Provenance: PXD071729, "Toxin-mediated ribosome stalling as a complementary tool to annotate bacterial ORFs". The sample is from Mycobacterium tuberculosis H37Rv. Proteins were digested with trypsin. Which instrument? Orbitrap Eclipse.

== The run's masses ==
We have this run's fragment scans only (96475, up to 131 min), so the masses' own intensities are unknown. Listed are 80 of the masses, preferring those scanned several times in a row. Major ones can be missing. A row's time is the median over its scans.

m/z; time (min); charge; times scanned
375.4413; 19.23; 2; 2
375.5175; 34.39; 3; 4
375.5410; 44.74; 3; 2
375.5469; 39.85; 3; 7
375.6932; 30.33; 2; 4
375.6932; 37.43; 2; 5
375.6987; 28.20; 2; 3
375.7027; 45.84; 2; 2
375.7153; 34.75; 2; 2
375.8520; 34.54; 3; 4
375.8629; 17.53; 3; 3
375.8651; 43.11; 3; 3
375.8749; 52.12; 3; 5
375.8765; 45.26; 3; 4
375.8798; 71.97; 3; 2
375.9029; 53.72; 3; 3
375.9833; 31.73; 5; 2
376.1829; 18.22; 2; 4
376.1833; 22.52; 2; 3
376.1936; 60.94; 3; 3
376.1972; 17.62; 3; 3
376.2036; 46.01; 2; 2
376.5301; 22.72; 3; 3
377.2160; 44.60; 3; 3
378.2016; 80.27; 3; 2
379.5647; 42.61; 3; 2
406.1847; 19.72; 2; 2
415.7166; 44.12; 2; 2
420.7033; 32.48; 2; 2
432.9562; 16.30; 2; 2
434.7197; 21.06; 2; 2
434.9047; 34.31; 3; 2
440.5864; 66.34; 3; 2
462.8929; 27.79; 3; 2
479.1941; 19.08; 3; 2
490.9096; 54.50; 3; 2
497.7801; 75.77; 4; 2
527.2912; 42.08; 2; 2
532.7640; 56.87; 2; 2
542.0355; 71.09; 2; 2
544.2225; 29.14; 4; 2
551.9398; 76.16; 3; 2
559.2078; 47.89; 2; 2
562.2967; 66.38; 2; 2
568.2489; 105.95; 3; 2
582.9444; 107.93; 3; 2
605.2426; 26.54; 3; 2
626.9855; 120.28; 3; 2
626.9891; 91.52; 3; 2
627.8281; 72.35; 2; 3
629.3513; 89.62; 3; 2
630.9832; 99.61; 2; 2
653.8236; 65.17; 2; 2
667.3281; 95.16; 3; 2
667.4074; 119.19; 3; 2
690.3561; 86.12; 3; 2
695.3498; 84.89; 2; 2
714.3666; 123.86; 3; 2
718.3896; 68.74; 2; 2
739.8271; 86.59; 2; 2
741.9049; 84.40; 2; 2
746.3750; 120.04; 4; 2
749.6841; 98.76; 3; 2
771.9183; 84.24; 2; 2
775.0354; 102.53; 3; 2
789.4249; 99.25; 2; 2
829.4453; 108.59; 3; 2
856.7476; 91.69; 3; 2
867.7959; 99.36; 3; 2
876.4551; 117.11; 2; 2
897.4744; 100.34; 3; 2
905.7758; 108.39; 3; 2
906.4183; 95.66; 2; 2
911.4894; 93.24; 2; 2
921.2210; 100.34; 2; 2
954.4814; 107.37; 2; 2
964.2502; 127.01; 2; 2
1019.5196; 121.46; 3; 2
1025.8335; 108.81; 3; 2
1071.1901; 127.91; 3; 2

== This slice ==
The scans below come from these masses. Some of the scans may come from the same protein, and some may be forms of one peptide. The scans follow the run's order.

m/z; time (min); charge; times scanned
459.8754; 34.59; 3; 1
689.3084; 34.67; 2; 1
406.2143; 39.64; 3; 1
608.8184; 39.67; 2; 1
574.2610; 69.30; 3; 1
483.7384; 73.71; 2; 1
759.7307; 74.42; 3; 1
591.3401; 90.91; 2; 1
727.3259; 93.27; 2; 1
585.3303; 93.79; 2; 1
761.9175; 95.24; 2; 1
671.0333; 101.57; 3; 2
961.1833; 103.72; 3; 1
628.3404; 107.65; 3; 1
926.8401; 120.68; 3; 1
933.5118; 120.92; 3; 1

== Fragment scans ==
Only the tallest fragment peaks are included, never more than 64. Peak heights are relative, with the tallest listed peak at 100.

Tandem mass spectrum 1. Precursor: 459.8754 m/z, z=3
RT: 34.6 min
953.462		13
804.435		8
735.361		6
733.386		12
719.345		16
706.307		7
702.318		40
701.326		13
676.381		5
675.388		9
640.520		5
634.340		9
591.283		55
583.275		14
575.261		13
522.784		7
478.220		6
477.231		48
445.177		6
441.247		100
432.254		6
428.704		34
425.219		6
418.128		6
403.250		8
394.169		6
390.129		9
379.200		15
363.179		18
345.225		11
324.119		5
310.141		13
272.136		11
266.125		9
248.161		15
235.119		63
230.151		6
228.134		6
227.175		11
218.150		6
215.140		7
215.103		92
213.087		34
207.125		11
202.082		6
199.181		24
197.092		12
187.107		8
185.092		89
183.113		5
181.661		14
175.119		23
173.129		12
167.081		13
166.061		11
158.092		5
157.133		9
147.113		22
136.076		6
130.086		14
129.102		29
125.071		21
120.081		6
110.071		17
Fragment ions: 147.113 = y1; 248.161 = y2; 379.200 = y3; 591.283 = y5; 719.345 = y6; 428.704 = y7++; 953.462 = y8; 477.231 = y8++; 583.275 = y10++; 213.087 = b2; 310.141 = b3; 394.169 = b7++; 129.102 = y1-H2O; 130.086 = y1-NH3; 230.151 = y2-H2O; 701.326 = y6-H2O; 702.318 = y6-NH3; 185.092 = a2; 207.125 = internal PH-CO; 235.119 = internal PH; 266.125 = internal HQ; 363.179 = internal PHQ; 445.177 = internal PDMT; 575.261 = internal PDPHQ; 110.071 = imm. H
Proposed sequence: DPPDPHQPDMTK
Chance of being right: 0.99
Source protein: Secreted protein (Rv0061c, I6X8E6)

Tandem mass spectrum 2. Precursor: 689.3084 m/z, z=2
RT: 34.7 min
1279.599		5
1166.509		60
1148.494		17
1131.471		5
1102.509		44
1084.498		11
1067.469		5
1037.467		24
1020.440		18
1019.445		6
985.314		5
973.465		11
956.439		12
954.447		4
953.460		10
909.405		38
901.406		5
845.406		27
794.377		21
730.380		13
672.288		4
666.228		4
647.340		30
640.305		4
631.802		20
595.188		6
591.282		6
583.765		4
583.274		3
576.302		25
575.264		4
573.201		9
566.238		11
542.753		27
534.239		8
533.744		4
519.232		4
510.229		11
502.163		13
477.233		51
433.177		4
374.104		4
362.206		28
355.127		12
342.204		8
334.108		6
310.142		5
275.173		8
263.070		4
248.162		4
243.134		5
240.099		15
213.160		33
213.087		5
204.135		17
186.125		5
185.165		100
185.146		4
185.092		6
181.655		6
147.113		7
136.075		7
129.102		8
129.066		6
Same neutral mass as scan 1, at another charge and at about the same time. The peaks in common include that scan's b2, b3, y1, y2, y5, y8, y8++ and y10++.
Fragment ions: 147.113 = y1; 248.162 = y2; 591.282 = y5; 953.460 = y8; 477.233 = y8++; 583.274 = y10++; 631.802 = y11++; 213.087 = b2; 310.142 = b3; 129.102 = y1-H2O; 185.092 = a2
Proposed sequence: DPPDPHQPDMTK
Chance of being right: 0.75
Source protein: Secreted protein (Rv0061c, I6X8E6), if the peptide is right

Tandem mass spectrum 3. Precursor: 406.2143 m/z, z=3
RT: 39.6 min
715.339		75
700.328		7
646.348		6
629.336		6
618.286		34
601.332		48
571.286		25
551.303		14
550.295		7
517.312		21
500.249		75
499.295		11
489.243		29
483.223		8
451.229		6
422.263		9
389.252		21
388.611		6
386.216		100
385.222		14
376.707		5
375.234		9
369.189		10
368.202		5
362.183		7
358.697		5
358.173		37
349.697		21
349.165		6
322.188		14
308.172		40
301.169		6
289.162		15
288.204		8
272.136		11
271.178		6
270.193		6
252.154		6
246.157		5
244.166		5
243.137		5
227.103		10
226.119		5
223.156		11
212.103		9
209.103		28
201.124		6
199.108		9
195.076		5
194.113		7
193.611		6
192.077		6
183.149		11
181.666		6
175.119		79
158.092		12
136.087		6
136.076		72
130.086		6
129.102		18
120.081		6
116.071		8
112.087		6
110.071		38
Fragment ions: 175.119 = y1; 288.204 = y2; 389.252 = y3; 517.312 = y4; 646.348 = y5; 270.193 = b2; 385.222 = b3; 500.249 = b4; 571.286 = b5; 700.328 = b6; 158.092 = y1-NH3; 271.178 = y2-NH3; 483.223 = b4-NH3; 112.087 = imm. R-NH3
Proposed sequence: RLDDAEQTLR
Chance of being right: 0.99
Source protein: Uncharacterized GMC-type oxidoreductase Rv0492c (Rv0492c, P9WMV7)

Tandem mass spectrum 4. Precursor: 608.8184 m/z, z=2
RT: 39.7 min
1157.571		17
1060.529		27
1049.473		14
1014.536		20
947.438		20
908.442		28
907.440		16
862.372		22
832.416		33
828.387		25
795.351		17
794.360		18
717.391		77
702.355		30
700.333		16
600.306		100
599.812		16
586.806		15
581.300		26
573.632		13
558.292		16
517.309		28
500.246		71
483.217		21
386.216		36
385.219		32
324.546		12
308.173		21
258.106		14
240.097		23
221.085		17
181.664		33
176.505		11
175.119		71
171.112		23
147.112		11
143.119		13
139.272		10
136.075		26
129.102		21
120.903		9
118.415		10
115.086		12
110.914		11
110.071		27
Same neutral mass as scan 3, in a different charge state and at about the same time. The peaks in common include scan 3's b3, b4, b6, y1 and y4.
Fragment ions: 175.119 = y1; 517.309 = y4; 717.391 = y6; 832.416 = y7; 947.438 = y8; 1060.529 = y9; 385.219 = b3; 500.246 = b4; 700.333 = b6; 828.387 = b7; 483.217 = b4-NH3; 599.812 = parent-H2O++; 600.306 = parent-NH3++; 240.097 = internal EQ-H2O; 258.106 = internal EQ
Proposed sequence: RLDDAEQTLR
Chance of being right: 0.99
Source protein: Uncharacterized GMC-type oxidoreductase Rv0492c (Rv0492c, P9WMV7)

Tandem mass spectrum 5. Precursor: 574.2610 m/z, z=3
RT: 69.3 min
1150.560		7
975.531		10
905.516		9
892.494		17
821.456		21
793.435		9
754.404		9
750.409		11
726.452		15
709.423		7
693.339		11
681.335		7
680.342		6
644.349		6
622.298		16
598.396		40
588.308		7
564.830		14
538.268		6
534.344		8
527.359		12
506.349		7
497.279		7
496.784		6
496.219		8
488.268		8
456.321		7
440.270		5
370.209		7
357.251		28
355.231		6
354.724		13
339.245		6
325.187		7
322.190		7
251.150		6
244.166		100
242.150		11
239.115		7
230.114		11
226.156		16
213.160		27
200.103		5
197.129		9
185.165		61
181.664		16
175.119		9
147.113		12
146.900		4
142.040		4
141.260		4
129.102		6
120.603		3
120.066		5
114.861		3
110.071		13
Fragment ions: nothing assigned
Proposed sequence: no peptide assigned
Part of the spectrum fits: VLLAHTDAATQAAVLPK (3+, m/z 573.67): 147.113 = y1; 213.160 = b2; 244.166 = y2; 357.251 = y3; 456.321 = y4; 527.359 = y5; 534.344 = b5; 598.396 = y6; 726.452 = y7; 750.409 = b7; 821.456 = b8; 892.494 = b9

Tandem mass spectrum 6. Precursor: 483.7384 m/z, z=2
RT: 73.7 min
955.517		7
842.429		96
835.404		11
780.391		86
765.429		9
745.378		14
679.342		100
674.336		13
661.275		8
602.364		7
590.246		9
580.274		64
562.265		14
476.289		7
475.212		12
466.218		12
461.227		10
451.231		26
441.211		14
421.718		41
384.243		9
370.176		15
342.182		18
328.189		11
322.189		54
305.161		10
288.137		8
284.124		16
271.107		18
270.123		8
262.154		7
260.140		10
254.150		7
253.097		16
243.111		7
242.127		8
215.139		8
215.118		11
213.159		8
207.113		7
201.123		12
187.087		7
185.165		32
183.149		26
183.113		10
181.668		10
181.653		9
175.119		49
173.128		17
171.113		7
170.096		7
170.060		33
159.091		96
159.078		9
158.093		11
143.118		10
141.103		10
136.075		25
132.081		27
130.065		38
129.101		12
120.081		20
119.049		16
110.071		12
Fragment ions: 175.119 = y1; 322.189 = y2; 451.231 = y3; 580.274 = y4; 679.342 = y5; 780.391 = y6; 288.137 = b2; 158.093 = y1-NH3; 305.161 = y2-NH3; 562.265 = y4-H2O; 270.123 = b2-H2O; 260.140 = a2; 173.128 = internal TV-CO; 183.113 = internal TV-H2O; 201.123 = internal TV; 120.081 = imm. F; 159.091 = imm. W
Proposed sequence: WTVEEFR
Chance of being right: 0.99
Source protein: Uncharacterized GMC-type oxidoreductase Rv0492c (Rv0492c, P9WMV7)

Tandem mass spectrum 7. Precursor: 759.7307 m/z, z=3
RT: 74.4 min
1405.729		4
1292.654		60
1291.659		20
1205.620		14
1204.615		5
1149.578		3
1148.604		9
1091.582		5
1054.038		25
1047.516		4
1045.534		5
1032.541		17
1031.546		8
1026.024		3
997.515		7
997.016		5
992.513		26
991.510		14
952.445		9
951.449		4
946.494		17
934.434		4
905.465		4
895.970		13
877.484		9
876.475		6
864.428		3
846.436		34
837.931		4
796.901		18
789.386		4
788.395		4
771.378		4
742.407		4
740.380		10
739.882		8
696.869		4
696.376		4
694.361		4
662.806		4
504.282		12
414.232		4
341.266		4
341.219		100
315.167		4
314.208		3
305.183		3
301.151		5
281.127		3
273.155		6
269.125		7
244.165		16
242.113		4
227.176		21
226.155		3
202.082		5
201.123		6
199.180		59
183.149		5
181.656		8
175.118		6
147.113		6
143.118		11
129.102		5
Fragment ions: 175.118 = y1; 739.882 = y13++; 796.901 = y14++; 846.436 = y15++; 895.970 = y16++; 946.494 = y17++; 997.016 = y18++; 1054.038 = y20++; 788.395 = y14-NH3++; 1045.534 = y20-NH3++; 143.118 = a2; 301.151 = internal VNS; 315.167 = internal VGGT; 414.232 = internal TVVN; 740.380 = y13++ 13C; 997.515 = y18++ 13C
Proposed sequence: AVGGTTVVNSGTC[Carbamidomethyl]FRPSLAVQR
Chance of being right: 0.90
Source protein: Uncharacterized GMC-type oxidoreductase Rv0492c (Rv0492c, P9WMV7)
Apparently also in the isolation window: ILSGGVDSTALYPPK (2+, m/z 759.41): 147.113 = y1; 227.176 = b2; 244.165 = y2; 314.208 = b3; 341.219 = y3; 504.282 = y4; 991.510 = y9; 1204.615 = y12; 1291.659 = y13

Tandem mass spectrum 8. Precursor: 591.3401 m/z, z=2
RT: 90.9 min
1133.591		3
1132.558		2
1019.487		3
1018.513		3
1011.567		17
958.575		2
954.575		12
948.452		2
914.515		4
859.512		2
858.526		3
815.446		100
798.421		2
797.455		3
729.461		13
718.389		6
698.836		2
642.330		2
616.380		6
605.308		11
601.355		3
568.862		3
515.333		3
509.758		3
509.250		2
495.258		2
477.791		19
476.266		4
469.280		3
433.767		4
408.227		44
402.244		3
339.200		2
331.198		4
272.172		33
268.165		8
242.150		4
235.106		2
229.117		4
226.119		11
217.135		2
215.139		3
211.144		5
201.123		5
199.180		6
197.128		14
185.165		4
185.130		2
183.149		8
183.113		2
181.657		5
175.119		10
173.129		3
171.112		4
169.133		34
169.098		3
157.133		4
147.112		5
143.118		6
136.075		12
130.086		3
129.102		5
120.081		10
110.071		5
Fragment ions: 175.119 = y1; 476.266 = y4; 605.308 = y5; 718.389 = y6; 815.446 = y7; 408.227 = y7++; 914.515 = y8; 1011.567 = y9; 171.112 = b2; 268.165 = b3; 798.421 = y7-NH3; 143.118 = a2; 169.098 = internal AP; 169.133 = internal PV-CO; 183.149 = internal PL-CO; 197.128 = internal PV; 211.144 = internal PL
Proposed sequence: VAPVPLEIMGR
Chance of being right: 0.99
Source protein: Uncharacterized GMC-type oxidoreductase Rv0492c (Rv0492c, P9WMV7)

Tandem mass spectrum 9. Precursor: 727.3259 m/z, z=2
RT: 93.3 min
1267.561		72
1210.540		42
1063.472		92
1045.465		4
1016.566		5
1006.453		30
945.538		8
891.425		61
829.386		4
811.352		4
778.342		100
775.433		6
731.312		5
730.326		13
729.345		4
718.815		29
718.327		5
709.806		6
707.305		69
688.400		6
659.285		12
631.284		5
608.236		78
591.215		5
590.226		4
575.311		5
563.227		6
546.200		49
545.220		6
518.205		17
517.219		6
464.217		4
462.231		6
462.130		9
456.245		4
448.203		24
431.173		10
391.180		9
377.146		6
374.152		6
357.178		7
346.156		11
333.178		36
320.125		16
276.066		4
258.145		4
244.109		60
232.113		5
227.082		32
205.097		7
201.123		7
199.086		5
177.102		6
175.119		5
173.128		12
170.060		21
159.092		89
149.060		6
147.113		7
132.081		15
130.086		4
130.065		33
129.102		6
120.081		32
Fragment ions: 147.113 = y1; 333.178 = y3; 608.236 = y5; 707.305 = y6; 778.342 = y7; 891.425 = y8; 1063.472 = y10; 1210.540 = y11; 1267.561 = y12; 244.109 = b2; 391.180 = b3; 448.203 = b4; 563.227 = b5; 1006.453 = b9; 129.102 = y1-H2O; 130.086 = y1-NH3; 258.145 = y2-H2O; 590.226 = y5-H2O; 591.215 = y5-NH3; 1045.465 = y10-H2O; 545.220 = b5-H2O; 718.327 = parent-H2O++; 718.815 = parent-NH3++; 177.102 = internal GF-CO; 205.097 = internal GF; 276.066 = internal C[Carbamidomethyl]D; 320.125 = internal FGD; 357.178 = internal GDLA; 377.146 = internal GFGD; 462.130 = internal C[Carbamidomethyl]DGE; 120.081 = imm. F; 159.092 = imm. W
Proposed sequence: WGFGDLAVC[Carbamidomethyl]DGEK
Chance of being right: 0.99
Source protein: Secreted protein (Rv0061c, I6X8E6)

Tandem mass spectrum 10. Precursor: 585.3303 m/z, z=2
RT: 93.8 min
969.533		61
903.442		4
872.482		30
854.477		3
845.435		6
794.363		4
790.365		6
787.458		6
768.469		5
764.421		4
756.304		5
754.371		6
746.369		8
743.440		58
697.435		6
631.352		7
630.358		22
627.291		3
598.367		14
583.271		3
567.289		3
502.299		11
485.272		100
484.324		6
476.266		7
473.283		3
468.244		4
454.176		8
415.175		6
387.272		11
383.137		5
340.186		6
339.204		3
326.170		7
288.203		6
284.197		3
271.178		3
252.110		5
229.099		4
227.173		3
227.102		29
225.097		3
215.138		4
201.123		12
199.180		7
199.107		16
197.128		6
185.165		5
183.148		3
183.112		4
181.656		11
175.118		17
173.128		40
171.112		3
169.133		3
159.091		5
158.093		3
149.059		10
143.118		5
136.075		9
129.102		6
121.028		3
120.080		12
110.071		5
Fragment ions: 175.118 = y1; 288.203 = y2; 387.272 = y3; 502.299 = y4; 630.358 = y5; 743.440 = y6; 872.482 = y7; 969.533 = y8; 485.272 = y8++; 201.123 = b2; 158.093 = y1-NH3; 271.178 = y2-NH3; 854.477 = y7-H2O; 476.266 = y8-H2O++; 183.112 = b2-H2O; 173.128 = a2; 199.107 = internal PE-CO; 227.102 = internal PE; 340.186 = internal LPE; 468.244 = internal PELQ; 583.271 = internal PELQD
Proposed sequence: SLPELQDVLR
Chance of being right: 0.99
Source protein: Uncharacterized GMC-type oxidoreductase Rv0492c (Rv0492c, P9WMV7)

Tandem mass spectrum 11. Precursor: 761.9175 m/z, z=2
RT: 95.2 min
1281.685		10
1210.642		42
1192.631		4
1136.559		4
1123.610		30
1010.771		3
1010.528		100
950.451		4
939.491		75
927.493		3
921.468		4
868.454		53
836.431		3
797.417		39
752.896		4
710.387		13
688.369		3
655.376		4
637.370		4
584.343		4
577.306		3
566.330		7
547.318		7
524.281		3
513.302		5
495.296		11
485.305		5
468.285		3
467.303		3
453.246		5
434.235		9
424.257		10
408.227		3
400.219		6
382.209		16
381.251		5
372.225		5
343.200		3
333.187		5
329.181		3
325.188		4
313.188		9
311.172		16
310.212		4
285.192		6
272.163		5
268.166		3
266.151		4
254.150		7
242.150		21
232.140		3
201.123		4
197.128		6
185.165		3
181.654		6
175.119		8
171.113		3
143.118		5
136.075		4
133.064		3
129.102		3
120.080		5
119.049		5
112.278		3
Fragment ions: 175.119 = y1; 232.140 = y2; 333.187 = y3; 434.235 = y4; 547.318 = y5; 710.387 = y6; 797.417 = y7; 868.454 = y8; 939.491 = y9; 1010.528 = y10; 1123.610 = y11; 1210.642 = y12; 1281.685 = y13; 242.150 = b3; 313.188 = b4; 400.219 = b5; 513.302 = b6; 584.343 = b7; 655.376 = b8; 921.468 = y9-H2O; 1192.631 = y12-H2O; 382.209 = b5-H2O; 495.296 = b6-H2O; 566.330 = b7-H2O; 637.370 = b8-H2O; 285.192 = a4; 372.225 = a5; 485.305 = a6; 143.118 = internal GL-CO; 171.113 = internal GL; 201.123 = internal SL; 254.150 = internal LAS-H2O; 272.163 = internal LAS; 329.181 = internal GLAS; 343.200 = internal ASLA; 136.075 = imm. Y
Proposed sequence: AGLASLAAASYLTTGR
Chance of being right: 0.99
Source protein: Uncharacterized GMC-type oxidoreductase Rv0492c (Rv0492c, P9WMV7)

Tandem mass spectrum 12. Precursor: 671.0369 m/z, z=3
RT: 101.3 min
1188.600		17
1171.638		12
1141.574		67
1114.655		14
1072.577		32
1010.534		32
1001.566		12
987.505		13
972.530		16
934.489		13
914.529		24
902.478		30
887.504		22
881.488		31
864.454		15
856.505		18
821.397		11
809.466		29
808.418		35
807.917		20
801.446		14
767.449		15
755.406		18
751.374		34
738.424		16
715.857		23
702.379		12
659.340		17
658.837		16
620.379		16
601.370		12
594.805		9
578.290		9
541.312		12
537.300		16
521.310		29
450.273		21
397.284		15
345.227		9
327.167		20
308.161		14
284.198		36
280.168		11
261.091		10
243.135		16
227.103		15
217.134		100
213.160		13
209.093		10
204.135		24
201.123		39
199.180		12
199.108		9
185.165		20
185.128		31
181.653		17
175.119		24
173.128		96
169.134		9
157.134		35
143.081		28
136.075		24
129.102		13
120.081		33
Fragment ions: 175.119 = y1; 601.370 = y5; 738.424 = y6; 809.466 = y7; 972.530 = y8; 537.300 = y9++; 1188.600 = y10; 594.805 = y10++; 658.837 = y12++; 715.857 = y13++; 751.374 = y14++; 807.917 = y15++; 864.454 = y16++; 185.128 = b2; 284.198 = b3; 397.284 = b4; 157.134 = a2; 136.075 = imm. Y; 659.340 = y12++ 13C; 808.418 = y15++ 13C
Proposed sequence: AIVLLANGADTYAHELLAR
Chance of being right: 0.99
Source protein: Uncharacterized GMC-type oxidoreductase Rv0492c (Rv0492c, P9WMV7)

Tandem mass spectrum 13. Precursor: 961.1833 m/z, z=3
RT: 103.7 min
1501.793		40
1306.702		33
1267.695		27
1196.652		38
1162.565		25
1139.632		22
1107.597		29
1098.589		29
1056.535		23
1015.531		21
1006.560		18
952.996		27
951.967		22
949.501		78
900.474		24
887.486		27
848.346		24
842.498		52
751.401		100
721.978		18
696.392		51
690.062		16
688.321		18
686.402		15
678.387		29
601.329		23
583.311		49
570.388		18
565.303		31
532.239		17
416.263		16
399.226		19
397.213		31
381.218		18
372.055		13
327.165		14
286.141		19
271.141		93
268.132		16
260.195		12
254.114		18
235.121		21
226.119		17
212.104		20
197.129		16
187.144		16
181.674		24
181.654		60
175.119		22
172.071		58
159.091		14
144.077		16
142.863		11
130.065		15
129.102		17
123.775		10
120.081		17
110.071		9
Fragment ions: 260.195 = y2; 187.144 = y3++; 842.498 = y8; 1139.632 = y11; 1196.652 = y12; 1267.695 = y13; 1501.793 = y15; 751.401 = y15++; 949.501 = y19++; 172.071 = b2; 271.141 = b3; 129.102 = y1-H2O; 1098.589 = y22-NH3++; 254.114 = b3-NH3; 144.077 = a2; 226.119 = internal AGP; 286.141 = internal PST; 399.226 = internal PSTL; 583.311 = internal PSIGDL; 110.071 = imm. H
Proposed sequence: NGVPSTLTTIPLADPHAGPAEPSIGDLIK
Chance of being right: 0.90
Source protein: Probable conserved transmembrane protein (Rv3669, O69637)

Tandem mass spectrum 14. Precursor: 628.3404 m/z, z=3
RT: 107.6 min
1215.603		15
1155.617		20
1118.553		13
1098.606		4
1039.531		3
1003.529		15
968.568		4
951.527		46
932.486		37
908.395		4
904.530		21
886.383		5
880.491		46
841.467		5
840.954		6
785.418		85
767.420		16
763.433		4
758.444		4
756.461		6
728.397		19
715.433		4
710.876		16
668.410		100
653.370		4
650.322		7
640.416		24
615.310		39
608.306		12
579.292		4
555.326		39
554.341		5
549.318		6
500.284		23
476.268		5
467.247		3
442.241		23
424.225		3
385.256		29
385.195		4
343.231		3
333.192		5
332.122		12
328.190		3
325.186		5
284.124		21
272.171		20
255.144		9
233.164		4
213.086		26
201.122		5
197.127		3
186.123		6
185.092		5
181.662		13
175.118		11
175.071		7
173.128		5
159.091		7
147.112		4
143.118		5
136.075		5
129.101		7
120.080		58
Fragment ions: 175.118 = y1; 272.171 = y2; 385.256 = y3; 500.284 = y4; 615.310 = y5; 728.397 = y6; 785.418 = y7; 932.486 = y8; 1003.529 = y9; 1118.553 = y10; 1215.603 = y11; 608.306 = y11++; 442.241 = b4; 555.326 = b5; 668.410 = b6; 880.491 = b8; 951.527 = b9; 476.268 = b9++; 1098.606 = b10; 1155.617 = b11; 255.144 = y2-NH3; 640.416 = a6; 185.092 = internal PD-CO; 213.086 = internal PD; 284.124 = internal PDA; 120.080 = imm. F
Proposed sequence: RLGDLLPDAFGLDDLPR
Chance of being right: 0.99
Source protein: Cytidine deaminase (cdd, P9WPH3)

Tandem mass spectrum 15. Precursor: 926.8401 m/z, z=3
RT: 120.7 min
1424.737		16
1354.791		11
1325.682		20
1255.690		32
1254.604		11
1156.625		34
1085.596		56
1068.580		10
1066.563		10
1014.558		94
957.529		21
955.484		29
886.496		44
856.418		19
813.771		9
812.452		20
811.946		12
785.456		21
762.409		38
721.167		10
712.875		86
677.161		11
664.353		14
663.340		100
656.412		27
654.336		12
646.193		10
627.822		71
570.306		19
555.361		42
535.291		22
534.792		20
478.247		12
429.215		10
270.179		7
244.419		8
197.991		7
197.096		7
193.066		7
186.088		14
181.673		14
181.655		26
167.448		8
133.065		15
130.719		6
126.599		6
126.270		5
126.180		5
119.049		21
Fragment ions: 555.361 = y5; 656.412 = y6; 785.456 = y7; 886.496 = y8; 957.529 = y9; 1014.558 = y10; 1085.596 = y11; 1156.625 = y12; 1255.690 = y13; 1354.791 = y14; 856.418 = b8; 955.484 = b9; 478.247 = b9++; 1068.580 = b10; 534.792 = b10++; 570.306 = b11++; 627.822 = b12++; 1325.682 = b13; 663.340 = b13++; 1424.737 = b14; 712.875 = b14++; 762.409 = b15++; 811.946 = b16++; 654.336 = b13-H2O++; 535.291 = b10++ 13C; 812.452 = b16++ 13C
Proposed sequence: RPDGTTLDVLADAVVVAAGATETPGLLR
Chance of being right: 0.99
Source protein: Uncharacterized GMC-type oxidoreductase Rv0492c (Rv0492c, P9WMV7)

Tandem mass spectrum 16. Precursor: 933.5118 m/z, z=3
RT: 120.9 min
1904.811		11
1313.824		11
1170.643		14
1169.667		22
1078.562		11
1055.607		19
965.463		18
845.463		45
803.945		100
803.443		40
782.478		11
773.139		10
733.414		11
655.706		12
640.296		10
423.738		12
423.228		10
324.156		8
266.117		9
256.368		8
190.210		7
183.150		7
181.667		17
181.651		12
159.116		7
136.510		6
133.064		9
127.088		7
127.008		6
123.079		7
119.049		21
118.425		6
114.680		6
Fragment ions: 845.463 = y7; 423.228 = y7++; 1055.607 = y9; 803.443 = y15++; 965.463 = b10; 1078.562 = b11; 324.156 = internal PPE; 803.945 = y15++ 13C
Proposed sequence: SYPLASFGAALLPPELGGPLPAQFVQR picked at isotope +2
Chance of being right: 0.60
Source protein: Uncharacterized GMC-type oxidoreductase Rv0492c (Rv0492c, P9WMV7), if the peptide is right

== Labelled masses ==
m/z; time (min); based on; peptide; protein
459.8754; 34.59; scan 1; DPPDPHQPDMTK; Secreted protein (I6X8E6)
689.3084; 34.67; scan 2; DPPDPHQPDMTK (uncertain); Secreted protein (I6X8E6), if the peptide is right
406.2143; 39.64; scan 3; RLDDAEQTLR; Rv0492c
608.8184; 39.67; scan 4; RLDDAEQTLR; Rv0492c
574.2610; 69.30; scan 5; unassigned; -
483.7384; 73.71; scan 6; WTVEEFR; Rv0492c
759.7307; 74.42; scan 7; AVGGTTVVNSGTC[Carbamidomethyl]FRPSLAVQR; Rv0492c
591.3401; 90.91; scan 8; VAPVPLEIMGR; Rv0492c
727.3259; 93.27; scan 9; WGFGDLAVC[Carbamidomethyl]DGEK; Secreted protein (I6X8E6)
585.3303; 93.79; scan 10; SLPELQDVLR; Rv0492c
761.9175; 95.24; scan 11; AGLASLAAASYLTTGR; Rv0492c
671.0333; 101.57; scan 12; AIVLLANGADTYAHELLAR; Rv0492c
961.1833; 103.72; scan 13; NGVPSTLTTIPLADPHAGPAEPSIGDLIK; Probable conserved transmembrane protein (O69637)
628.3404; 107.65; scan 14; RLGDLLPDAFGLDDLPR; cdd
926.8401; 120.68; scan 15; RPDGTTLDVLADAVVVAAGATETPGLLR; Rv0492c
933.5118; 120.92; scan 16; SYPLASFGAALLPPELGGPLPAQFVQR picked at isotope +2 (uncertain); Rv0492c, if the peptide is right

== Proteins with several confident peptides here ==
- Scans 1 and 9: 2 peptides of Secreted protein (Rv0061c, I6X8E6). These scans cover residues 29-40 and 48-60 of its 112 residues. Scan 2 may belong here too.
- Scans 3, 4, 6, 7, 8, 10, 11, 12 and 15: 8 peptides of Uncharacterized GMC-type oxidoreductase Rv0492c (Rv0492c, P9WMV7). These scans cover residues 54-69, 102-120, 181-187, 220-241, 260-280, 362-389 and 540-549 of its 629 residues. Scan 16 may belong here too.